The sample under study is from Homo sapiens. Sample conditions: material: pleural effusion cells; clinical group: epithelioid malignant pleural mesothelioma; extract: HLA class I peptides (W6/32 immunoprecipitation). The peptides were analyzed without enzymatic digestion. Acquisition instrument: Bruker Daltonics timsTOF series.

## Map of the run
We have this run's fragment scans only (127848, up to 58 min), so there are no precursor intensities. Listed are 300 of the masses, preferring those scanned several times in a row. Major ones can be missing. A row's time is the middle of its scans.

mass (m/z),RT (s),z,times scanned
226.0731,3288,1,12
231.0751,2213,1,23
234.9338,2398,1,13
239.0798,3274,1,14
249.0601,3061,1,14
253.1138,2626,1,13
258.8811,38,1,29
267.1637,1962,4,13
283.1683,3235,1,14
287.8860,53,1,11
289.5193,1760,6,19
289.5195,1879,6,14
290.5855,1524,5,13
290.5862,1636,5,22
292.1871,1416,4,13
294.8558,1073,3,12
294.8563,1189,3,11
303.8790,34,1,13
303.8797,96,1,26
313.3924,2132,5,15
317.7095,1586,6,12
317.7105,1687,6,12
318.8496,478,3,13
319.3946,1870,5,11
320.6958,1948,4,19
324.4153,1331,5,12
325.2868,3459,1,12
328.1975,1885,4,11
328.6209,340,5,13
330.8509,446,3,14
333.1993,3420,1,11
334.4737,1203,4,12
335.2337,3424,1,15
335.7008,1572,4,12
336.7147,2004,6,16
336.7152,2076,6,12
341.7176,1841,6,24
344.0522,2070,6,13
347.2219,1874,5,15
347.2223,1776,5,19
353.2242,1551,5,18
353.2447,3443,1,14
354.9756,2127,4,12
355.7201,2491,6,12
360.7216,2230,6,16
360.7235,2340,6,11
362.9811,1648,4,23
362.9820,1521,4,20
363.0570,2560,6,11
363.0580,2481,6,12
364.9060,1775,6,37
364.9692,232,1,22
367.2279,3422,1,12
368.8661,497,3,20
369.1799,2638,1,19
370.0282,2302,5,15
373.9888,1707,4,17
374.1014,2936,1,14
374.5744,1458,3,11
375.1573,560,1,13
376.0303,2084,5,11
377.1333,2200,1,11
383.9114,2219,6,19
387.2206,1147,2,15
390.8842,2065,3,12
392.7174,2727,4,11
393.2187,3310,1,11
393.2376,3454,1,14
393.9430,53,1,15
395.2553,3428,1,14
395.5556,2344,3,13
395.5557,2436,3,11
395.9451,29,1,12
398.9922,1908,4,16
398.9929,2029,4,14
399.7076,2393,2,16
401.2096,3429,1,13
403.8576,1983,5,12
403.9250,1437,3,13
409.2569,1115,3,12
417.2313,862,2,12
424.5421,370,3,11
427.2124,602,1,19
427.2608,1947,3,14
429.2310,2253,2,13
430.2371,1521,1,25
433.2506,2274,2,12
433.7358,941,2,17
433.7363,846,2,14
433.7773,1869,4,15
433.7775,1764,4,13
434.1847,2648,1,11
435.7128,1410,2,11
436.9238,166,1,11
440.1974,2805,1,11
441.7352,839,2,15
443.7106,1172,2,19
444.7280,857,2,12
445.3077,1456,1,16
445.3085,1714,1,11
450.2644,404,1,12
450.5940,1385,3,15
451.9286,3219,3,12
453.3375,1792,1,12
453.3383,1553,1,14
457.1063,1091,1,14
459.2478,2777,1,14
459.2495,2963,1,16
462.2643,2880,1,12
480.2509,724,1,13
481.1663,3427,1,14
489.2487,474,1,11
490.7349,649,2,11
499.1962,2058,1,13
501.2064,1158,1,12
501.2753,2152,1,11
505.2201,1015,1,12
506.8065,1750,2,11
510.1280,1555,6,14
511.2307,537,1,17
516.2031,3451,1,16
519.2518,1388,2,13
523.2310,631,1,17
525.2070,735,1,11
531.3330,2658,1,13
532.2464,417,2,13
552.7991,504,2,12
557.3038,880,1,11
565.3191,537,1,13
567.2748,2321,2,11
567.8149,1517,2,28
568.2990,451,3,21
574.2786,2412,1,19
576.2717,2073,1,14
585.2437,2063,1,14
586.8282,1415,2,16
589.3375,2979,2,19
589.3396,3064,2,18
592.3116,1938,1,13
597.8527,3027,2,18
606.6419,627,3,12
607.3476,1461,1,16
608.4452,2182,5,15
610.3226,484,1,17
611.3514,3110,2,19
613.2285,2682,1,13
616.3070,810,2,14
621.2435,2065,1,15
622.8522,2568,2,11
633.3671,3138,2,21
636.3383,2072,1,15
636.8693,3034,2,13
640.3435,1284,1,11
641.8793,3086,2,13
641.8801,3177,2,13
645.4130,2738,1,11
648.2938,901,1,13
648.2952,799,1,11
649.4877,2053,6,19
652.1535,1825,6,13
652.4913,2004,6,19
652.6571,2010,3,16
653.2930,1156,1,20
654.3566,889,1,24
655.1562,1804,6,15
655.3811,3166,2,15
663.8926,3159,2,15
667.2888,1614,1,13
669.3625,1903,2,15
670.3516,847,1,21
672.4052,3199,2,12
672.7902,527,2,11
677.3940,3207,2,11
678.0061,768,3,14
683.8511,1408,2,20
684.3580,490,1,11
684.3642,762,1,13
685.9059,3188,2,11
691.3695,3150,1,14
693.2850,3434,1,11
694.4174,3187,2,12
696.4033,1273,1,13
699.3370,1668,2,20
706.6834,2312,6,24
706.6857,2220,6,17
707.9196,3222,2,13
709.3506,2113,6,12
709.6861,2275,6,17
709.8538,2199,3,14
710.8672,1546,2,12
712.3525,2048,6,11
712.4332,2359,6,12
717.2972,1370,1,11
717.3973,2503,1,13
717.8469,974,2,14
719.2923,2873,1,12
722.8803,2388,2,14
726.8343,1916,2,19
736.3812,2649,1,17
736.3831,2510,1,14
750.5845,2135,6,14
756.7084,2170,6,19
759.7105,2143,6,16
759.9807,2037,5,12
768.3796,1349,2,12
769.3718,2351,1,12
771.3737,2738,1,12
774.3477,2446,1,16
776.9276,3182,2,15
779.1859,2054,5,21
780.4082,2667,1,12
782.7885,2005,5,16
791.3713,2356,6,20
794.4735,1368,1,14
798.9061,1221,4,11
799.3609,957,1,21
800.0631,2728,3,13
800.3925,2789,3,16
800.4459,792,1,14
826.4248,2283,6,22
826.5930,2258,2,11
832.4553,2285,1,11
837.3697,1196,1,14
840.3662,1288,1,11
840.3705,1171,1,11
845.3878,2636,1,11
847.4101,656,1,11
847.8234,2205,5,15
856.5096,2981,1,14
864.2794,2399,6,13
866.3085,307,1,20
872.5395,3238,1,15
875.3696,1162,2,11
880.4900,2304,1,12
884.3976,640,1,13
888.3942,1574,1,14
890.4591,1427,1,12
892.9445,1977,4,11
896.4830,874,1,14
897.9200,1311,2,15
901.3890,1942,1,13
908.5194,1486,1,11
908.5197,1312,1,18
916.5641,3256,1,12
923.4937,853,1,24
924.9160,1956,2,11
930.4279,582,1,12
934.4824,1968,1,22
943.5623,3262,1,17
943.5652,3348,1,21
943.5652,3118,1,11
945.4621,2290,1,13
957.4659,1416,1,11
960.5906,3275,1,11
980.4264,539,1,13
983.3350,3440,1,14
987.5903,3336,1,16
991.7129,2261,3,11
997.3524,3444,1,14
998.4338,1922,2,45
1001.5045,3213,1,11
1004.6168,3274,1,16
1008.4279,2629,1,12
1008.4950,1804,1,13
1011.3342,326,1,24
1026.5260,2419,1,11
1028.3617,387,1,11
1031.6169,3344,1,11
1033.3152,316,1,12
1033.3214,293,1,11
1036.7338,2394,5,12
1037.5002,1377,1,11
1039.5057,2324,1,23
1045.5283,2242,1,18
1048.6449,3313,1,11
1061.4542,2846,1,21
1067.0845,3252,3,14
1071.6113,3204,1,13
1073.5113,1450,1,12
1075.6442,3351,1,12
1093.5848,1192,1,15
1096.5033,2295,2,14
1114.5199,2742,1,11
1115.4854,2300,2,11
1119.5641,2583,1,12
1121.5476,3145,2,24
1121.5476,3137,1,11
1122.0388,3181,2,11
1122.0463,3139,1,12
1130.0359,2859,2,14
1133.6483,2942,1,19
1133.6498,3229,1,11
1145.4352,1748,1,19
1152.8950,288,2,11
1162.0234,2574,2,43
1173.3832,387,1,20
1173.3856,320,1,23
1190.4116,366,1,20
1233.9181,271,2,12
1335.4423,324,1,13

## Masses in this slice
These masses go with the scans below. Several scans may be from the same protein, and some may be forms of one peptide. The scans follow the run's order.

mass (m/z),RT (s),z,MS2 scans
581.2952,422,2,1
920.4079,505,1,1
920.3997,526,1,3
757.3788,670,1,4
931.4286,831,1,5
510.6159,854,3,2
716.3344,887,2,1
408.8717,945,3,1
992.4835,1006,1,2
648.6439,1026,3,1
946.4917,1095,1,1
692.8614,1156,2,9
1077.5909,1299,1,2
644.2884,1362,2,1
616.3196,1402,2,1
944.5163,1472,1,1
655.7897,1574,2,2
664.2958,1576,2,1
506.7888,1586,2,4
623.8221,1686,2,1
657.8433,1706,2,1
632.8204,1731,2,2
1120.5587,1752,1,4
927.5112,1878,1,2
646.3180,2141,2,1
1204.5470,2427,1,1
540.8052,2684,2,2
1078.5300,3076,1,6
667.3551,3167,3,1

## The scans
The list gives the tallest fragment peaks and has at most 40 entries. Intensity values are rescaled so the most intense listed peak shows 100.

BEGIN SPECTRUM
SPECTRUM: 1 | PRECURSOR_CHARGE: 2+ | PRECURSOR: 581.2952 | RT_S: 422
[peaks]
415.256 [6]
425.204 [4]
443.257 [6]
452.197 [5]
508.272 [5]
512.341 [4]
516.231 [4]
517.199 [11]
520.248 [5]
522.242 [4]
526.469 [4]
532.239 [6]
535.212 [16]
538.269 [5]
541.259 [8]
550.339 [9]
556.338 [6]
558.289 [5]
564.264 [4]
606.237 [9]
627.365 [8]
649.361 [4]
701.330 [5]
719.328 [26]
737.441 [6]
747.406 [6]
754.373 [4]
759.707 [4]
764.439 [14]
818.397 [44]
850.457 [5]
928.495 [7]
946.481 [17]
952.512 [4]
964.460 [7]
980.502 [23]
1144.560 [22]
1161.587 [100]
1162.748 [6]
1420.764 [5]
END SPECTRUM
Peaks accounted for: 535.212 = y4; 606.237 = y5 +A; 719.328 = y6 +I; 818.397 = y7 +V; 946.481 = y8 +K; 443.257 = b4; 556.338 = b5 +I; 627.365 = b6 +A; 764.439 = b7 +H; 980.502 = b9 +SE; 517.199 = y4-H2O; 701.330 = y6-H2O; 928.495 = y8-H2O; 747.406 = b7-NH3; 415.256 = a4; 952.512 = a9; 1161.587 = precursor
Call: SQKVIAHSEY (99%)

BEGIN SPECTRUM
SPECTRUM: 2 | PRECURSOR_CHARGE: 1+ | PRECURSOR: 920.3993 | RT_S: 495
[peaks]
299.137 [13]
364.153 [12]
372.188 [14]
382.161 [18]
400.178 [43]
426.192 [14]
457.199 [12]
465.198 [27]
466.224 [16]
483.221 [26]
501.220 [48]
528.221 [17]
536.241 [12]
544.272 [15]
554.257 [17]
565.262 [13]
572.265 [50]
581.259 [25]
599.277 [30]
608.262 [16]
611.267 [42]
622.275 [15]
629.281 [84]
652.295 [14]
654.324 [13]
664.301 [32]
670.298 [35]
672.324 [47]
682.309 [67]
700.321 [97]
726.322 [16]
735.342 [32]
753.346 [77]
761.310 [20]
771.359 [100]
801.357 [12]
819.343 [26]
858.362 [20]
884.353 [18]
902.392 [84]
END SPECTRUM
Peaks accounted for: 608.262 = y7; 819.343 = y9 +PN; 400.178 = b4; 501.220 = b5 +T; 572.265 = b6 +A; 629.281 = b7 +G; 700.321 = b8 +A; 771.359 = b9 +A; 801.357 = y9-H2O; 483.221 = b5-H2O; 554.257 = b6-H2O; 611.267 = b7-H2O; 682.309 = b8-H2O; 753.346 = b9-H2O; 372.188 = a4; 544.272 = a6; 672.324 = a8; 902.392 = precursor-H2O
Call: TPNSTAGAAM (99%)

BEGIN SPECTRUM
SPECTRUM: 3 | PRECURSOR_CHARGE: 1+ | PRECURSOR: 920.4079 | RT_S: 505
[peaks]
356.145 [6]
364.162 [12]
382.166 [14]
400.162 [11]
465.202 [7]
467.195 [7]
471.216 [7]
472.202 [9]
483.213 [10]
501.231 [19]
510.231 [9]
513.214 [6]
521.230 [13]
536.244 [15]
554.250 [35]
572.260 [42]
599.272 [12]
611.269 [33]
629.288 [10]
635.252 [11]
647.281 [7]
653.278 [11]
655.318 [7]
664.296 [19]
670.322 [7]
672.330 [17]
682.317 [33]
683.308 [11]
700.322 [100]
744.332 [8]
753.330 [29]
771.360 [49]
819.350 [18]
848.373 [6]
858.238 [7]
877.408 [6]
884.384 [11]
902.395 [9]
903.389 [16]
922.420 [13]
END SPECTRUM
The same precursor as scan 2 and at about the same time. Recurring here: that scan's b5, b6, b7, b8, b9 and y9.
Peaks accounted for: 521.230 = y6; 819.350 = y9 +PNS; 501.231 = b5; 572.260 = b6 +A; 629.288 = b7 +G; 700.322 = b8 +A; 771.360 = b9 +A; 483.213 = b5-H2O; 554.250 = b6-H2O; 611.269 = b7-H2O; 682.317 = b8-H2O; 683.308 = b8-NH3; 753.330 = b9-H2O; 672.330 = a8; 902.395 = precursor-H2O; 903.389 = precursor-NH3; 471.216 = int. PNSTA
Call: TPNSTAGAAM (99%)

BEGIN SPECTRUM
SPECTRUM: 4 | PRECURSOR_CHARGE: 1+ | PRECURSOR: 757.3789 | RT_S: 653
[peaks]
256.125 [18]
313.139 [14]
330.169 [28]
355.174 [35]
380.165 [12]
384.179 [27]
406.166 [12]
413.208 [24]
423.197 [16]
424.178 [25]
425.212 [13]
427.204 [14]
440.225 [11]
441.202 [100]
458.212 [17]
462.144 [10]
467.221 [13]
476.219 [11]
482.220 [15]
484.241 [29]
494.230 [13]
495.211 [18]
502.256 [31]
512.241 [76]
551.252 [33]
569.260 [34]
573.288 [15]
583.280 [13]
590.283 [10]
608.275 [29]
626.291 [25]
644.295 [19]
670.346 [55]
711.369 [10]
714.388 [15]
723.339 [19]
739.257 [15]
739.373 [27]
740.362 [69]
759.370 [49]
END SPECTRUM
Peaks accounted for: 502.256 = y4; 573.288 = y5 +A; 670.346 = y6 +P; 256.125 = b3 +SPA; 384.179 = b4 +Q; 512.241 = b5 +Q; 484.241 = y4-H2O; 494.230 = b5-H2O; 495.211 = b5-NH3; 739.373 = precursor-H2O; 740.362 = precursor-NH3; 425.212 = int. PAQQ
Call: SPAQQQV (90%)

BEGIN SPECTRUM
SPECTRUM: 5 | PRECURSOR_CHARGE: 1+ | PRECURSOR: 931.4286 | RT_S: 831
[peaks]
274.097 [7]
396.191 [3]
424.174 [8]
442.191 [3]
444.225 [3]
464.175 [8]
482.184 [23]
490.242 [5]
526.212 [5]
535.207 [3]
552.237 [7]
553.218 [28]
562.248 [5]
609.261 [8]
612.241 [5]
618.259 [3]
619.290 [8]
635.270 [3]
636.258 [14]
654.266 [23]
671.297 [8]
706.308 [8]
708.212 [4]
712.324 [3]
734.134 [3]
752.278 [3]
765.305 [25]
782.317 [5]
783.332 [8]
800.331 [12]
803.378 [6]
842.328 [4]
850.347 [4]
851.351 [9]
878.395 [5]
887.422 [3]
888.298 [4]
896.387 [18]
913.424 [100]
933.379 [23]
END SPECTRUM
Peaks accounted for: 490.242 = y5; 619.290 = y6 +E; 706.308 = y7 +S; 803.378 = y8 +P; 442.191 = b4; 671.297 = b7 +GAT; 800.331 = b8 +E; 424.174 = b4-H2O; 482.184 = b5-NH3; 552.237 = b6-H2O; 553.218 = b6-NH3; 654.266 = b7-NH3; 782.317 = b8-H2O; 783.332 = b8-NH3; 913.424 = precursor-H2O; 274.097 = int. SEG
Call: QPSEGATEL (99%)

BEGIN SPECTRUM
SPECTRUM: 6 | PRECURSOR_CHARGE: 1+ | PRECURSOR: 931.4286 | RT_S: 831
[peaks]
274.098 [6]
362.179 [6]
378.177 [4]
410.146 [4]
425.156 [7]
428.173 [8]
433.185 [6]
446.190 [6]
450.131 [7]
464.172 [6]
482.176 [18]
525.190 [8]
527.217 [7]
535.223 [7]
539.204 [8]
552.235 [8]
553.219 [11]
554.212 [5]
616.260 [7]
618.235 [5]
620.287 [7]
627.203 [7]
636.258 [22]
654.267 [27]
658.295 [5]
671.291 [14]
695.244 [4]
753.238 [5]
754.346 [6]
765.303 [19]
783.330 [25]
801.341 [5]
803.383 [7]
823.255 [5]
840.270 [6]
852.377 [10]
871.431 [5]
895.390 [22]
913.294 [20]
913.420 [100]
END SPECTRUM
Peaks accounted for: 362.179 = y3 +TEL; 803.383 = y8; 671.291 = b7; 425.156 = b4-NH3; 482.176 = b5-NH3; 552.235 = b6-H2O; 553.219 = b6-NH3; 654.267 = b7-NH3; 783.330 = b8-NH3; 913.420 = precursor-H2O
Call: QPSEGATEL (90%)

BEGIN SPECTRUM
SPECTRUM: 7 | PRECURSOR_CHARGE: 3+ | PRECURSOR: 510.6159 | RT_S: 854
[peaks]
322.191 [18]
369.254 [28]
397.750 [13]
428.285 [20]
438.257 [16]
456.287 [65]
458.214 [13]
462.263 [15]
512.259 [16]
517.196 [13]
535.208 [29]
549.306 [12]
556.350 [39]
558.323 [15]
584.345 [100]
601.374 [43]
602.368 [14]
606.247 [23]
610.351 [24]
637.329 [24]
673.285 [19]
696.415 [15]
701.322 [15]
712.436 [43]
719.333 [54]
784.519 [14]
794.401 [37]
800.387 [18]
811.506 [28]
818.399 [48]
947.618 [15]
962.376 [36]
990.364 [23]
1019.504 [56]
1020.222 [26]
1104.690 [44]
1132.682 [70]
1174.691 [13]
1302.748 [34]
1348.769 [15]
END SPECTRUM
Compared with scan 1, this peptide measures about 368.25 Da heavier. Shared peaks include scan 1's y4, y5, y6 and y7. Shifted by that mass: scan 1's b4 to 811.506 (b7 here), b7 to 1132.682 (b10 here), b9 to 1348.769 (b12 here).
Peaks accounted for: 535.208 = y4; 606.247 = y5 +A; 719.333 = y6 +I; 818.399 = y7 +V; 369.254 = b3 +RVL; 456.287 = b4 +S; 584.345 = b5 +Q; 712.436 = b6 +K; 811.506 = b7 +V; 1132.682 = b10 +IAH; 610.351 = b11++ +S; 1348.769 = b12 +E; 517.196 = y4-H2O; 701.322 = y6-H2O; 800.387 = y7-H2O; 397.750 = b7-NH3++; 558.323 = b10-NH3++; 556.350 = a5; 1104.690 = a10
Call: RVLSQKVIAHSEY (99%)

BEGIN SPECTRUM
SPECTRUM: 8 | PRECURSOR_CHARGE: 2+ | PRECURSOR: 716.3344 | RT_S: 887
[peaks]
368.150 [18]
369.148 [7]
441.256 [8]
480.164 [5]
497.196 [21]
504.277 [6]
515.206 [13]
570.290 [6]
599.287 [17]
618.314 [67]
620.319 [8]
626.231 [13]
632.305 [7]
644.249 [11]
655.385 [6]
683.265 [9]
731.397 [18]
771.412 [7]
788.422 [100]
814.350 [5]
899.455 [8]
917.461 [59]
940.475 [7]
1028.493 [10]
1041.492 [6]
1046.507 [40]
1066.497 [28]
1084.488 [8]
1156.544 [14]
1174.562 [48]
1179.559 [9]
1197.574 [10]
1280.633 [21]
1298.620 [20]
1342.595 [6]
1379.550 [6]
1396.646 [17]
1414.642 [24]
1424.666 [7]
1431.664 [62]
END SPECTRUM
Peaks accounted for: 504.277 = y4; 618.314 = y5 +N; 731.397 = y6 +I; 788.422 = y7 +G; 917.461 = y8 +E; 1046.507 = y9 +E; 1174.562 = y10 +Q; 515.206 = b4; 644.249 = b5 +E; 814.350 = b7 +GI; 1084.488 = b9 +NR; 1197.574 = b10 +L; 599.287 = b10++; 1298.620 = b11 +T; 899.455 = y8-H2O; 1028.493 = y9-H2O; 1156.544 = y10-H2O; 368.150 = b3-H2O; 497.196 = b4-H2O; 626.231 = b5-H2O; 683.265 = b6-H2O; 1179.559 = b10-H2O; 1431.664 = precursor; 441.256 = int. GINR; 369.148 = b3-H2O M+1
Call: EQQEEGINRLTD (99%)

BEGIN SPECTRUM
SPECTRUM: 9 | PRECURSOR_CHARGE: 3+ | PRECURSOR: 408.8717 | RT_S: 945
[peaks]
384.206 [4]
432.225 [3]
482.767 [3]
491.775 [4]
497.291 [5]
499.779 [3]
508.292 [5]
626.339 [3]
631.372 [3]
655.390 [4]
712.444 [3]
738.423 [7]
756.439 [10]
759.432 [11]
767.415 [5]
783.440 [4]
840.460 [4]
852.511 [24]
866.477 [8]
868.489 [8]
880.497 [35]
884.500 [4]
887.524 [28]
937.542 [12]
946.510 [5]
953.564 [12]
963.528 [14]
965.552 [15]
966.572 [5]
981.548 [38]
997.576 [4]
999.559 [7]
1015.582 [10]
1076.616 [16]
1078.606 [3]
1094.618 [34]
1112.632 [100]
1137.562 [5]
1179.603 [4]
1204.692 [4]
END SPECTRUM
Peaks accounted for: none
Call: not identified

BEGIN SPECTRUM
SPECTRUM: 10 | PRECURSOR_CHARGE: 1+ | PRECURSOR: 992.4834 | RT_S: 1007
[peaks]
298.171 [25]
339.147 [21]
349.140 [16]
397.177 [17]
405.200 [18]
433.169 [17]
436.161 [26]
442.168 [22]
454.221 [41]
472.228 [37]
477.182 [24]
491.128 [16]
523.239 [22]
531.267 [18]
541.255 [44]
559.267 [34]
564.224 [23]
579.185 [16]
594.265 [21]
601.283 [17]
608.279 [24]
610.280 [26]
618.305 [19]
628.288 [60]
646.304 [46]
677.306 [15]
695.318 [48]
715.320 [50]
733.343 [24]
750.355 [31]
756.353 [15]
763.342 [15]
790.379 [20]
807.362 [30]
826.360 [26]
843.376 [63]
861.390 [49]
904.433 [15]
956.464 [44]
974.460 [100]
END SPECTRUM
Peaks accounted for: 608.279 = y6; 695.318 = y7 +S; 298.171 = b3 +SPI; 472.228 = b5 +SS; 559.267 = b6 +S; 646.304 = b7 +S; 733.343 = b8 +S; 861.390 = b9 +Q; 677.306 = y7-H2O; 790.379 = y8-H2O; 454.221 = b5-H2O; 541.255 = b6-H2O; 628.288 = b7-H2O; 715.320 = b8-H2O; 843.376 = b9-H2O; 531.267 = a6; 618.305 = a7; 974.460 = precursor-H2O
Call: SPISSSSSQL (98%)

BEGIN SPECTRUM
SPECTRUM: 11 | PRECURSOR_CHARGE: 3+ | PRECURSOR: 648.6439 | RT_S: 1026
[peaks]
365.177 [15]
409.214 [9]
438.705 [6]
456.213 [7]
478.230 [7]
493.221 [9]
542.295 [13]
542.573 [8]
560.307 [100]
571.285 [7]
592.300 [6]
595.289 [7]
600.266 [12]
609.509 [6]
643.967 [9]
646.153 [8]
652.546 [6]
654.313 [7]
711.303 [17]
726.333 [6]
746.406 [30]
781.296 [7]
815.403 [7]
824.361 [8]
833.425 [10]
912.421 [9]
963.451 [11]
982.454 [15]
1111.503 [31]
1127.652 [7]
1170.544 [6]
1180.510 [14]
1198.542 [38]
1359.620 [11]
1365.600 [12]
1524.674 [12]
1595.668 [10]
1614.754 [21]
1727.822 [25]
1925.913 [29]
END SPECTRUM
Peaks accounted for: 560.307 = y6; 746.406 = y7 +W; 833.425 = y8 +S; 1614.754 = y16; 1727.822 = y17 +L; 595.289 = b6; 824.361 = b8 +QT; 456.213 = b9++ +S; 982.454 = b10 +A; 1111.503 = b11 +E; 1198.542 = b12 +S; 542.295 = y6-H2O; 365.177 = y7-NH3++; 815.403 = y8-H2O; 1180.510 = b12-H2O; 1524.674 = b15-H2O; 1170.544 = a12
Call: SELAGHQTSAESWGTGRAV (99%)

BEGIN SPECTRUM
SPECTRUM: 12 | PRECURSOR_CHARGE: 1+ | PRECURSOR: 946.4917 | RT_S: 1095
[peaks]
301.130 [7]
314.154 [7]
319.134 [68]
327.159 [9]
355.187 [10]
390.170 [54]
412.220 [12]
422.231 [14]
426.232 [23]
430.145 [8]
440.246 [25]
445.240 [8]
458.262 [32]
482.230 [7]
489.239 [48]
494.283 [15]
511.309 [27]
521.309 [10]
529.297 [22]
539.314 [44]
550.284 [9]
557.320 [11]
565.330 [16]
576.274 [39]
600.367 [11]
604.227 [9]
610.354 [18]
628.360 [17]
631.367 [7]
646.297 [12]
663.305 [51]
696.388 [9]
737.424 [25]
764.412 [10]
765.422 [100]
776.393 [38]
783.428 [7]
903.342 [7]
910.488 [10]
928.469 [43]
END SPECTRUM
Peaks accounted for: 319.134 = y2 +HY; 390.170 = y3 +A; 489.239 = y4 +V; 576.274 = y5 +S; 663.305 = y6 +S; 776.393 = y7 +I; 458.262 = b5; 557.320 = b6 +V; 628.360 = b7 +A; 765.422 = b8 +H; 301.130 = y2-H2O; 440.246 = b5-H2O; 539.314 = b6-H2O; 610.354 = b7-H2O; 600.367 = a7; 737.424 = a8; 928.469 = precursor-H2O
Call: AVISSVAHY (99%)

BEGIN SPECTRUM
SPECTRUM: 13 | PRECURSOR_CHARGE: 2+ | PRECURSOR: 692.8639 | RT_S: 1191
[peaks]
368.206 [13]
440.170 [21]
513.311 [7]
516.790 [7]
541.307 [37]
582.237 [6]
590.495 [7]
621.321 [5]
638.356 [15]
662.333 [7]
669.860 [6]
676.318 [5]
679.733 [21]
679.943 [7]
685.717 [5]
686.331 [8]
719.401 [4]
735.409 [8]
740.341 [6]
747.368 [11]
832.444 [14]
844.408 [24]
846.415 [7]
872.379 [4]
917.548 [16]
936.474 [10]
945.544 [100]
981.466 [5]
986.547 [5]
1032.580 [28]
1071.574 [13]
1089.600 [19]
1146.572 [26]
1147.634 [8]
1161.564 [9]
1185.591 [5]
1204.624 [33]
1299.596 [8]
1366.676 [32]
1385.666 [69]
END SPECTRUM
Peaks accounted for: none
Call: no peptide assigned

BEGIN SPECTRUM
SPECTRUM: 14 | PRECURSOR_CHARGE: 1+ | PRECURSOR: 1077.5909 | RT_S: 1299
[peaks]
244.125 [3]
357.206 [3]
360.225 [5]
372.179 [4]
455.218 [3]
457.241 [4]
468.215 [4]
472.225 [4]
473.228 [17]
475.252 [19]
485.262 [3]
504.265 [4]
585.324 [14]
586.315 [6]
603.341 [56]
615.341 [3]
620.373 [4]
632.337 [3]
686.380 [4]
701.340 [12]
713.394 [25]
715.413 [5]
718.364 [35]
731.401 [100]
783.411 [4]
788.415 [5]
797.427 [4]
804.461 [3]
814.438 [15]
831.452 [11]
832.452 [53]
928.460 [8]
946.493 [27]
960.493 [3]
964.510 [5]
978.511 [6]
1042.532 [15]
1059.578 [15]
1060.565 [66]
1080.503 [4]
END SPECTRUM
Peaks accounted for: 718.364 = y6; 831.452 = y7 +I; 978.511 = y8 +F; 360.225 = b3 +VFI; 475.252 = b4 +D; 603.341 = b5 +K; 731.401 = b6 +Q; 832.452 = b7 +T; 946.493 = b8 +N; 701.340 = y6-NH3; 960.493 = y8-H2O; 457.241 = b4-H2O; 585.324 = b5-H2O; 586.315 = b5-NH3; 713.394 = b6-H2O; 814.438 = b7-H2O; 804.461 = a7; 1059.578 = precursor-H2O; 1060.565 = precursor-NH3; 244.125 = int. DK; 357.206 = int. IDK; 372.179 = int. DKQ; 473.228 = int. DKQT; 485.262 = int. IDKQ
Call: VFIDKQTNL (99%)

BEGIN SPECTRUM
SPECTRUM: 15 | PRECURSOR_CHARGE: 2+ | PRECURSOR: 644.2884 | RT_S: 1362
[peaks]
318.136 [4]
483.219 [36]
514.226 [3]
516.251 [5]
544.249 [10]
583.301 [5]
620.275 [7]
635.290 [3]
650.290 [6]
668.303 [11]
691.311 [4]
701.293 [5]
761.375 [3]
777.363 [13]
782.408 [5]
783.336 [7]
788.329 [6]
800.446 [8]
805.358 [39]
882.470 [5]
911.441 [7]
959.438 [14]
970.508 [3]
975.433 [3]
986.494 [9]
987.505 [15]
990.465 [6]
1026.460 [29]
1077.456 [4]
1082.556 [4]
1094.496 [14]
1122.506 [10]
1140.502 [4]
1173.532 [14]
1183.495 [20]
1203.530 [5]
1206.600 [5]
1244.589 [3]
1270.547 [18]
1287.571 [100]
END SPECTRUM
Peaks accounted for: 483.219 = y4; 620.275 = y5 +H; 783.336 = y6 +Y; 911.441 = y7 +K; 1026.460 = y8 +D; 1173.532 = y9 +F; 668.303 = b5; 805.358 = b6 +H; 959.438 = b8 +PG; 1122.506 = b9 +Y; 650.290 = b5-H2O; 788.329 = b6-NH3; 777.363 = a6; 1094.496 = a9; 635.290 = precursor-H2O++; 1287.571 = precursor; 544.249 = int. DKYH
Call: NFDKYHPGYF (99%)

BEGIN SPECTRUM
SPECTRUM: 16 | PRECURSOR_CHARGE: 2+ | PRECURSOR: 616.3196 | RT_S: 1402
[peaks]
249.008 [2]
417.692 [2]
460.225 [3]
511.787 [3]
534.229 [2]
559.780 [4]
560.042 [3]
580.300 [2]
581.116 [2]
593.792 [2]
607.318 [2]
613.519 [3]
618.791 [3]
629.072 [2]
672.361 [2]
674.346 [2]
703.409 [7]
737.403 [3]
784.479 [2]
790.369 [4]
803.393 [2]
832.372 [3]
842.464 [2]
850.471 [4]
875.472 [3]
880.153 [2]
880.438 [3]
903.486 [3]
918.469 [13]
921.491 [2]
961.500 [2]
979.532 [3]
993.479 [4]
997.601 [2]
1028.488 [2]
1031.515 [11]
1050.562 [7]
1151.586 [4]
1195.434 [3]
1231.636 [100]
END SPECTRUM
Peaks accounted for: 790.369 = y6; 918.469 = y7 +K; 903.486 = b8; 1050.562 = b9 +F; 607.318 = precursor-H2O++; 1231.636 = precursor
Call: AEIKEKGFFY (99%)

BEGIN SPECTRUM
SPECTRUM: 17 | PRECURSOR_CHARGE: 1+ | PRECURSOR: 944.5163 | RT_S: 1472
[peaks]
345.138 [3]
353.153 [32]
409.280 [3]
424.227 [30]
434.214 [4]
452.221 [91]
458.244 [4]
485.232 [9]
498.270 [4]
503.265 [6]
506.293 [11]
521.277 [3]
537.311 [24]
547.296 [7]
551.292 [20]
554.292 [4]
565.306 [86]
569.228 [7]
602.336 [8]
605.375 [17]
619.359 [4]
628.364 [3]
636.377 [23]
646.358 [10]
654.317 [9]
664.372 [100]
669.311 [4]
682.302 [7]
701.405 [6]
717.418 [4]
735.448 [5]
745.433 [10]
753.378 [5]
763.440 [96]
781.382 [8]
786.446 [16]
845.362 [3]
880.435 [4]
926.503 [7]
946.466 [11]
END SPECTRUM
Peaks accounted for: 786.446 = y7; 353.153 = b4; 452.221 = b5 +V; 565.306 = b6 +I; 664.372 = b7 +V; 763.440 = b8 +V; 434.214 = b5-H2O; 547.296 = b6-H2O; 646.358 = b7-H2O; 745.433 = b8-H2O; 424.227 = a5; 537.311 = a6; 636.377 = a7; 735.448 = a8; 926.503 = precursor-H2O
Call: GTHGVIVVY (99%)

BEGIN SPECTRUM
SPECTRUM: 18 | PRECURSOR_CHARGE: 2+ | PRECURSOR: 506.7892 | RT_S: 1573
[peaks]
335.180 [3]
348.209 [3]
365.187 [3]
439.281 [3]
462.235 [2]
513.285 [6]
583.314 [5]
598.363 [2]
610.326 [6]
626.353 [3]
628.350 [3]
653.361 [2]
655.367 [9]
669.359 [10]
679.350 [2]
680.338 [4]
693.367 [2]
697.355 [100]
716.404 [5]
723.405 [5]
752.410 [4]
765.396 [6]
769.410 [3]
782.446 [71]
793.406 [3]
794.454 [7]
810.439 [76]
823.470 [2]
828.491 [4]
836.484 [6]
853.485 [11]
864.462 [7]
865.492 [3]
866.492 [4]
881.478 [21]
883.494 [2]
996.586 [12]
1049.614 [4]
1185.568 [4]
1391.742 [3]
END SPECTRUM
Peaks accounted for: 828.491 = y7; 583.314 = b5; 697.355 = b6 +N; 810.439 = b7 +I; 881.478 = b8 +A; 679.350 = b6-H2O; 793.406 = b7-NH3; 669.359 = a6; 782.446 = a7; 853.485 = a8; 610.326 = int. PLREN; 723.405 = int. PLRENI
Call: SPLRENIAL (99%)

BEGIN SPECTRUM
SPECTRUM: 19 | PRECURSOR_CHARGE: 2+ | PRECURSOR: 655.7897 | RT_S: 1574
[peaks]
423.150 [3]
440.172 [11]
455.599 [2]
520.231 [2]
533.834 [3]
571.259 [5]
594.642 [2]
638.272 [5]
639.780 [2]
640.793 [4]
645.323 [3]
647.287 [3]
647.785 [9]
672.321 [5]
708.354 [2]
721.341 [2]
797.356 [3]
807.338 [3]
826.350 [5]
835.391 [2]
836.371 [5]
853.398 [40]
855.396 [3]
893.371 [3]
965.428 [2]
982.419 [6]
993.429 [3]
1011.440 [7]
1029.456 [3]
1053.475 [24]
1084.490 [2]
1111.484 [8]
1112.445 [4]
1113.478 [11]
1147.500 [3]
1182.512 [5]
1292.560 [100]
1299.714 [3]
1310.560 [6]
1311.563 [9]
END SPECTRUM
Peaks accounted for: 853.398 = y6; 982.419 = y7 +E; 1053.475 = y8 +A; 1182.512 = y9 +E; 835.391 = y6-H2O; 836.371 = y6-NH3; 965.428 = y7-NH3; 440.172 = b4-H2O; 1011.440 = b8-NH3; 1111.484 = b9-H2O; 1112.445 = b9-NH3; 647.287 = precursor-NH3++; 672.321 = int. PRMWT
Call: QEAEPRMWTY (90%)

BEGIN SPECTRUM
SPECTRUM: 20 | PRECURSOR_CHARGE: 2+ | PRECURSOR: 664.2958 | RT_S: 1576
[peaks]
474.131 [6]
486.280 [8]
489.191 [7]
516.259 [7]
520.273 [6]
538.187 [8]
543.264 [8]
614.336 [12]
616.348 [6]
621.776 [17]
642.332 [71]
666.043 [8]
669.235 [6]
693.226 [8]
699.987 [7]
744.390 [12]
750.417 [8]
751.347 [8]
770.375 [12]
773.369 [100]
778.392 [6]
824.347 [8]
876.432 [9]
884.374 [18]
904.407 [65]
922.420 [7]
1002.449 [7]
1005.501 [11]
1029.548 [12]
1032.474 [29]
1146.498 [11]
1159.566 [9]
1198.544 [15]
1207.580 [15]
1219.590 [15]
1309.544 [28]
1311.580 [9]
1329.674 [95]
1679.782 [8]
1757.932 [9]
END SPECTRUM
Peaks accounted for: 543.264 = b5; 642.332 = b6 +V; 773.369 = b7 +M; 904.407 = b8 +M; 1032.474 = b9 +Q; 1146.498 = b10 +N; 538.187 = y4-NH3; 669.235 = y5-NH3; 614.336 = a6
Call: RSMPAVMMQNY (99%)

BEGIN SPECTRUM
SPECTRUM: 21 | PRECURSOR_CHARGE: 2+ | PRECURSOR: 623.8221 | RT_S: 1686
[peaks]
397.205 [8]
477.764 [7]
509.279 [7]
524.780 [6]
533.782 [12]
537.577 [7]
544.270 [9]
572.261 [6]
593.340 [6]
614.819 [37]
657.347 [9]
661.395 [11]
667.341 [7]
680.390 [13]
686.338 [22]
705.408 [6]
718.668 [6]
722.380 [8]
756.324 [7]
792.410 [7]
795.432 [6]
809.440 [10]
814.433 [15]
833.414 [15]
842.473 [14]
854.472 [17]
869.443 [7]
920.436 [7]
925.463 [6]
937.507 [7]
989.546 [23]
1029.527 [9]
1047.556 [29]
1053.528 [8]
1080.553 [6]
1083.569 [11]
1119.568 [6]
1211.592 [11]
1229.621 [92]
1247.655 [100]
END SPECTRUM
Peaks accounted for: 397.205 = y3 +SKY; 544.270 = y4 +F; 657.347 = y5 +L; 842.473 = y7 +GK; 989.546 = y8 +F; 937.507 = b8; 572.261 = b5-H2O; 686.338 = b6-NH3; 833.414 = b7-NH3; 920.436 = b8-NH3; 1047.556 = b9-H2O; 524.780 = b9-NH3++; 614.819 = precursor-H2O++
Call: QEFGKLFSKY (99%)

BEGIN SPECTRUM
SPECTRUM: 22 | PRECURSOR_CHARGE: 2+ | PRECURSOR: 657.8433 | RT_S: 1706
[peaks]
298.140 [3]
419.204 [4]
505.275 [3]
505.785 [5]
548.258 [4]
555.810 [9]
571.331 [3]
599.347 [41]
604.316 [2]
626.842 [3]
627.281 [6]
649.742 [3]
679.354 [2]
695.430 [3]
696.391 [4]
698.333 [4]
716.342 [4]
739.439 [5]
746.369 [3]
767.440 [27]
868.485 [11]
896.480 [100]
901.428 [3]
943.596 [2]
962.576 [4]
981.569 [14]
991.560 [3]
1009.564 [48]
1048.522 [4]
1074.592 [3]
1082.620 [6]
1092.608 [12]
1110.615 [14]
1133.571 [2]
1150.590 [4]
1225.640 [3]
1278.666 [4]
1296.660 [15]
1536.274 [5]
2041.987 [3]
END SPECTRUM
Peaks accounted for: 419.204 = y4; 548.258 = y5 +E; 716.342 = y7 +PA; 599.347 = b5; 696.391 = b6 +P; 767.440 = b7 +A; 896.480 = b8 +E; 1009.564 = b9 +L; 1110.615 = b10 +T; 555.810 = b10++; 1225.640 = b11 +D; 698.333 = y7-H2O; 991.560 = b9-H2O; 1092.608 = b10-H2O; 604.316 = b11-H2O++; 739.439 = a7; 868.485 = a8; 981.569 = a9; 1082.620 = a10; 298.140 = int. EPA
Call: LRLSEPAELTDA (99%)

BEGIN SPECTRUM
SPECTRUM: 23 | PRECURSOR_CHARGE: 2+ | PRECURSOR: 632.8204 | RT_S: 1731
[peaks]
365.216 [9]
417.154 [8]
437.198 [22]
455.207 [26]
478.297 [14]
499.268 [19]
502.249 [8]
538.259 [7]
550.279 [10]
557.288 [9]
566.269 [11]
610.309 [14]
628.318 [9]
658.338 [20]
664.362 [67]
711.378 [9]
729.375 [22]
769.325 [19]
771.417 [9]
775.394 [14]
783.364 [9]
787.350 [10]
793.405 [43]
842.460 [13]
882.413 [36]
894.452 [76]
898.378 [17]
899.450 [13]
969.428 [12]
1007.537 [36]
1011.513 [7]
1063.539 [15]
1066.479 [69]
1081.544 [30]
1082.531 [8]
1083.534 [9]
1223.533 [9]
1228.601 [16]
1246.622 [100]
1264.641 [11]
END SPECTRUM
Peaks accounted for: 365.216 = y3 +KAF; 478.297 = y4 +L; 664.362 = y6 +GE; 793.405 = y7 +E; 894.452 = y8 +T; 1007.537 = y9 +I; 787.350 = b7; 550.279 = b10++ +LKA; 775.394 = y7-H2O; 455.207 = b4-NH3; 769.325 = b7-H2O; 882.413 = b8-H2O; 1081.544 = b10-H2O; 1082.531 = b10-NH3; 1264.641 = precursor; 417.154 = int. TEGE; 1083.534 = b10-NH3 M+1
Call: QEITEGELKAF (99%)

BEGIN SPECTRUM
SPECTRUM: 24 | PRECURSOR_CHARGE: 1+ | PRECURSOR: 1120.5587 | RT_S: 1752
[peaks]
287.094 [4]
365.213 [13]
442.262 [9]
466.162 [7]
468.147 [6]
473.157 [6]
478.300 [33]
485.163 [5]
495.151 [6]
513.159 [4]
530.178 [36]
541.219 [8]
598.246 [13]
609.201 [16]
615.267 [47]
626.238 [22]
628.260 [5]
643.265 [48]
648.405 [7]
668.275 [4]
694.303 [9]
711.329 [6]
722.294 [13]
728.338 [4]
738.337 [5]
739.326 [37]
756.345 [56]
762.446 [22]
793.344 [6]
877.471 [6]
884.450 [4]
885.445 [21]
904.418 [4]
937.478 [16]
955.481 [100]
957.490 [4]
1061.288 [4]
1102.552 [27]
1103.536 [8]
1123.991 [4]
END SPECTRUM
Peaks accounted for: 365.213 = y3 +KAF; 478.300 = y4 +I; 648.405 = y6 +GI; 762.446 = y7 +N; 877.471 = y8 +D; 473.157 = b4; 530.178 = b5 +G; 643.265 = b6 +I; 756.345 = b7 +I; 884.450 = b8 +K; 955.481 = b9 +A; 513.159 = b5-NH3; 626.238 = b6-NH3; 738.337 = b7-H2O; 739.326 = b7-NH3; 937.478 = b9-H2O; 615.267 = a6; 1102.552 = precursor-H2O; 1103.536 = precursor-NH3; 287.094 = int. DNG
Call: NEDNGIIKAF (99%)

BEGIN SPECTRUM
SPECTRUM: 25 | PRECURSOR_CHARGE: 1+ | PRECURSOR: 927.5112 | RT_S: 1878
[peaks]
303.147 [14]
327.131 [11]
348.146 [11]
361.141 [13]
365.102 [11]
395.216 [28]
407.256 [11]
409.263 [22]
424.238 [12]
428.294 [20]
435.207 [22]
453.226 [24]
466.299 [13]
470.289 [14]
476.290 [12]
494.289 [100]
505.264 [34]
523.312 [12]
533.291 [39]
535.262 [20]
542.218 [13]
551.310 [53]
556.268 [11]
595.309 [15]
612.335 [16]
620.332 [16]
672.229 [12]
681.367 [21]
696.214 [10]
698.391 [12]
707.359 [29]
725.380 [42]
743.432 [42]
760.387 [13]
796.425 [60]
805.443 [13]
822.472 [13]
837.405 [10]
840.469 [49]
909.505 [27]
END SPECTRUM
Peaks accounted for: 533.291 = y6; 743.432 = y8 +PL; 840.469 = y9 +P; 395.216 = b4; 494.289 = b5 +V; 551.310 = b6 +G; 725.380 = b8 +SS; 796.425 = b9 +A; 822.472 = y9-H2O; 476.290 = b5-H2O; 620.332 = b7-H2O; 707.359 = b8-H2O; 466.299 = a5; 523.312 = a6; 909.505 = precursor-H2O; 407.256 = int. PPLV
Call: SPPLVGSSAL (99%)

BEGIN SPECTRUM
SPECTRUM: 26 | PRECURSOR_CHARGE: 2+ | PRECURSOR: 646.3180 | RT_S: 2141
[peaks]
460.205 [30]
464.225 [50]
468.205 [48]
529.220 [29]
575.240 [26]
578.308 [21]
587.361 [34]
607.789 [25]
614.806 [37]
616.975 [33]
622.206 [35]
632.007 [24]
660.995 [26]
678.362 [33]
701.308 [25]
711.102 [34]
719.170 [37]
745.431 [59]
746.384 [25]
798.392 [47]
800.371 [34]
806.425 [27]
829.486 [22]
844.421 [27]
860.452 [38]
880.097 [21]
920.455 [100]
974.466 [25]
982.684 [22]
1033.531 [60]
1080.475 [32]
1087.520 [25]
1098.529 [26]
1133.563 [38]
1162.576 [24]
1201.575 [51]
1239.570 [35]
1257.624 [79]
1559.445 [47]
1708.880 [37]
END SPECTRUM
Peaks accounted for: 678.362 = y5; 920.455 = y7 +QN; 1033.531 = y8 +I; 1162.576 = y9 +E; 1087.520 = b9
Call: EEIQNIMKTW (85%); or EEINQIMKTW (5%); or ASGSEDGTLRLW (5%)

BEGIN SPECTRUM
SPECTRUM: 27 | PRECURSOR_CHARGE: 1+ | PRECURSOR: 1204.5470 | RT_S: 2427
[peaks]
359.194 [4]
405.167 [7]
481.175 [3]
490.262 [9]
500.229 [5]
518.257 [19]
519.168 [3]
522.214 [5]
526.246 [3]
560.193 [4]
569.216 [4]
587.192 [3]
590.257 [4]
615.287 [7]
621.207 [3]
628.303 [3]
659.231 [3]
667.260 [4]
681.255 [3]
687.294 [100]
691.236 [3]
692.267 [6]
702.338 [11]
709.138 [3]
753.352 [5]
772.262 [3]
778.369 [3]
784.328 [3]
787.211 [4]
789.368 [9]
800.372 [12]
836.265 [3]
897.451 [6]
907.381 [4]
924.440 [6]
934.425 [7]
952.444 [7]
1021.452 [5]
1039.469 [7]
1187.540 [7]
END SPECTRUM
Peaks accounted for: 590.257 = y5; 687.294 = y6 +P; 800.372 = y7 +L; 405.167 = b4; 518.257 = b5 +L; 702.338 = b7 +PS; 789.368 = b8 +S; 952.444 = b9 +Y; 1039.469 = b10 +S; 934.425 = b9-H2O; 1021.452 = b10-H2O; 490.262 = a5; 924.440 = a9; 1187.540 = precursor-NH3; 522.214 = int. PSSYS
Call: PGSYLPSSYSF (99%)

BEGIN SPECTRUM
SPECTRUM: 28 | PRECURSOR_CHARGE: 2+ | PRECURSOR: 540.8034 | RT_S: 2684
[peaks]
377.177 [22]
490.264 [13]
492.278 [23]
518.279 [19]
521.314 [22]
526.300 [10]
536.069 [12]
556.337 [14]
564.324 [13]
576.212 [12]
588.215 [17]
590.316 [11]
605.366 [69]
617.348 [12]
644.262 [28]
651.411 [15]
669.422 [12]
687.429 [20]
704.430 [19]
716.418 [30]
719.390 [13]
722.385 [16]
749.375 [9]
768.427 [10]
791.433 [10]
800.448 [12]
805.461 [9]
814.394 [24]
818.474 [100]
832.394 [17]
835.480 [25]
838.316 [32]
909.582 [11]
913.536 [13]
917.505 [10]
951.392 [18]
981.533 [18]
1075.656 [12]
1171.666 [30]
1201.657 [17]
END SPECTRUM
Peaks accounted for: 492.278 = y4; 605.366 = y5 +L; 704.430 = y6 +V; 981.533 = y8 +YN; 377.177 = b3 +VYN; 818.474 = b7; 800.448 = b7-H2O; 913.536 = b8-H2O; 490.264 = int. YNVL
Call: VYNVLKTLM (99%)

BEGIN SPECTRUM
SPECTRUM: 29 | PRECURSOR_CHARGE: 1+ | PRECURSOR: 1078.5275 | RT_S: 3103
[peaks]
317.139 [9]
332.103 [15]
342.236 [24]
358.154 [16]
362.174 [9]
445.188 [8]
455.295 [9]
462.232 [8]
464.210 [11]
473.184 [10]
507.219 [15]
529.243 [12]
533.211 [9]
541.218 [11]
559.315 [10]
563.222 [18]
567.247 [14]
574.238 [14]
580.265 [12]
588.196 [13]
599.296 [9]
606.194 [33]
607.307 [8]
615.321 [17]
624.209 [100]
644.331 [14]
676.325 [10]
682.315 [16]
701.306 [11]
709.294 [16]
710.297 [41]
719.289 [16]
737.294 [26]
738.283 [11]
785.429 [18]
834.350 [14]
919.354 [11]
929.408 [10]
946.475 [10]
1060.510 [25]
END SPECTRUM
Peaks accounted for: 342.236 = y3 +PLL; 624.209 = b5; 737.294 = b6 +I; 834.350 = b7 +P; 606.194 = b5-H2O; 719.289 = b6-H2O; 929.408 = b8-H2O; 709.294 = a6; 1060.510 = precursor-H2O; 332.103 = int. TDD; 445.188 = int. TDDI
Call: EYTDDIPLL (90%)

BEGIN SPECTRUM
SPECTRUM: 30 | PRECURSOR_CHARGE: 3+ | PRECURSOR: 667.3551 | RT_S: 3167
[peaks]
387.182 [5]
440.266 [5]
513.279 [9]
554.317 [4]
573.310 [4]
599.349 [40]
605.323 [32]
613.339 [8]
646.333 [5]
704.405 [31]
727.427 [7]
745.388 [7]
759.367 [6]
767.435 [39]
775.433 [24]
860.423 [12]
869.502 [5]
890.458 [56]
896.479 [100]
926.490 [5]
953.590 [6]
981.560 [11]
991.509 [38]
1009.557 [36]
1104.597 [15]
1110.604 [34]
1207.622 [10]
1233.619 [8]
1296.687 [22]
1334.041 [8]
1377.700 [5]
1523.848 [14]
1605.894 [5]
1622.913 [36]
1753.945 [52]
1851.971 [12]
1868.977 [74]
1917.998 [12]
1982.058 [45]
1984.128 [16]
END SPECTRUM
Compared with scan 22, the neutral mass is about 685.37 Da heavier. Recurring here: that scan's b5, b7, b8, b9 and b10. Moved by the same mass: scan 22's y4 to 1104.597 (y10 here), y5 to 1233.619 (y11 here).
Peaks accounted for: 605.323 = y5; 704.405 = y6 +V; 775.433 = y7 +A; 890.458 = y8 +D; 991.509 = y9 +T; 1104.597 = y10 +L; 1233.619 = y11 +E; 599.349 = b5; 767.435 = b7 +PA; 896.479 = b8 +E; 1009.557 = b9 +L; 1110.604 = b10 +T; 613.339 = b11++ +D; 1296.687 = b12 +A; 1523.848 = b14 +VK; 1622.913 = b15 +V; 1753.945 = b16 +M; 1868.977 = b17 +D; 1207.622 = b11-H2O; 1377.700 = b13-H2O; 1605.894 = b15-NH3; 1851.971 = b17-NH3; 926.490 = b17-NH3++; 981.560 = a9; 387.182 = int. TDAV
Call: LRLSEPAELTDAVKVMDL (99%)

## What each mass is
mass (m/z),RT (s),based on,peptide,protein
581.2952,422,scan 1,SQKVIAHSEY,MTHFS
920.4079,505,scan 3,TPNSTAGAAM,CELF2
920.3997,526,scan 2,TPNSTAGAAM,CELF2
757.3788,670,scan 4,SPAQQQV,-
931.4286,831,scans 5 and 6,QPSEGATEL,RREB1
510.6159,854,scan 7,RVLSQKVIAHSEY,MTHFS
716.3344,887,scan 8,EQQEEGINRLTD,ARL6IP5
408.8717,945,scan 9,unassigned,-
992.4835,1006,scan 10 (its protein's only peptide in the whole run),SPISSSSSQL,SETD1B (rests on one peptide)
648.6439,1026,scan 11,SELAGHQTSAESWGTGRAV,RPL4
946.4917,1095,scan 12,AVISSVAHY,RNF139
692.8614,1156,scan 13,unassigned,-
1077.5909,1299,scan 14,VFIDKQTNL,CELF2 (or a close relative)
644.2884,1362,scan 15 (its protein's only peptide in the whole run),NFDKYHPGYF,RPL27A (rests on one peptide)
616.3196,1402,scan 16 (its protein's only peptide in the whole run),AEIKEKGFFY,SLC35A1 (rests on one peptide)
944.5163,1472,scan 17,GTHGVIVVY,RAB35
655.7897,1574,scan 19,QEAEPRMWTY,ZNF609
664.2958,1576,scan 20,RSMPAVMMQNY,ZNF609
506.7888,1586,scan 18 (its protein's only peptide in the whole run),SPLRENIAL,SOCS5 (rests on one peptide)
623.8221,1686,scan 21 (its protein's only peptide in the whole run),QEFGKLFSKY,MEMO1 (rests on one peptide)
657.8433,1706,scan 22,LRLSEPAELTDA,KLK3
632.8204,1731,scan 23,QEITEGELKAF,RREB1
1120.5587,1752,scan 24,NEDNGIIKAF,RPL4
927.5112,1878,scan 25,SPPLVGSSAL,RREB1
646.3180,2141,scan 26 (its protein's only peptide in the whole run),EEIQNIMKTW,DNAH9 (rests on one peptide)
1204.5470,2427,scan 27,PGSYLPSSYSF,ZNF609
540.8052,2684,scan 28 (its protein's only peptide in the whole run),VYNVLKTLM,PPP2R5A (rests on one peptide)
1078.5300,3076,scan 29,EYTDDIPLL,SUSD6
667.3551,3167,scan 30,LRLSEPAELTDAVKVMDL,KLK3

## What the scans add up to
- Scans 1 and 7: 2 peptides of 5-formyltetrahydrofolate cyclo-ligase (MTHFS, P49914). These scans cover residues 34-46 of its 203 residues.
- Scans 2, 3 and 14: 2 peptides of CUGBP Elav-like family member 2 (CELF2, O95319). These scans cover residues 323-332 and 454-462 of its 508 residues. 1 of the peptides could also come from a close relative.
- Scans 5, 6, 23 and 25: 3 peptides of Ras-responsive element-binding protein 1 (RREB1, Q92766). These scans cover residues 616-626, 1026-1035 and 1294-1302 of its 1687 residues.
- Scans 11 and 24: 2 peptides of Large ribosomal subunit protein uL4 (RPL4, P36578). These scans cover residues 55-73 and 212-221 of its 427 residues.
- Scans 19, 20 and 27: 3 peptides of Zinc finger protein 609 (ZNF609, O15014). These scans cover residues 1134-1143 and 1245-1266 of its 1411 residues.
- Scans 22 and 30: 2 peptides of Prostate-specific antigen (KLK3, P07288). These scans cover residues 124-141 of its 261 residues.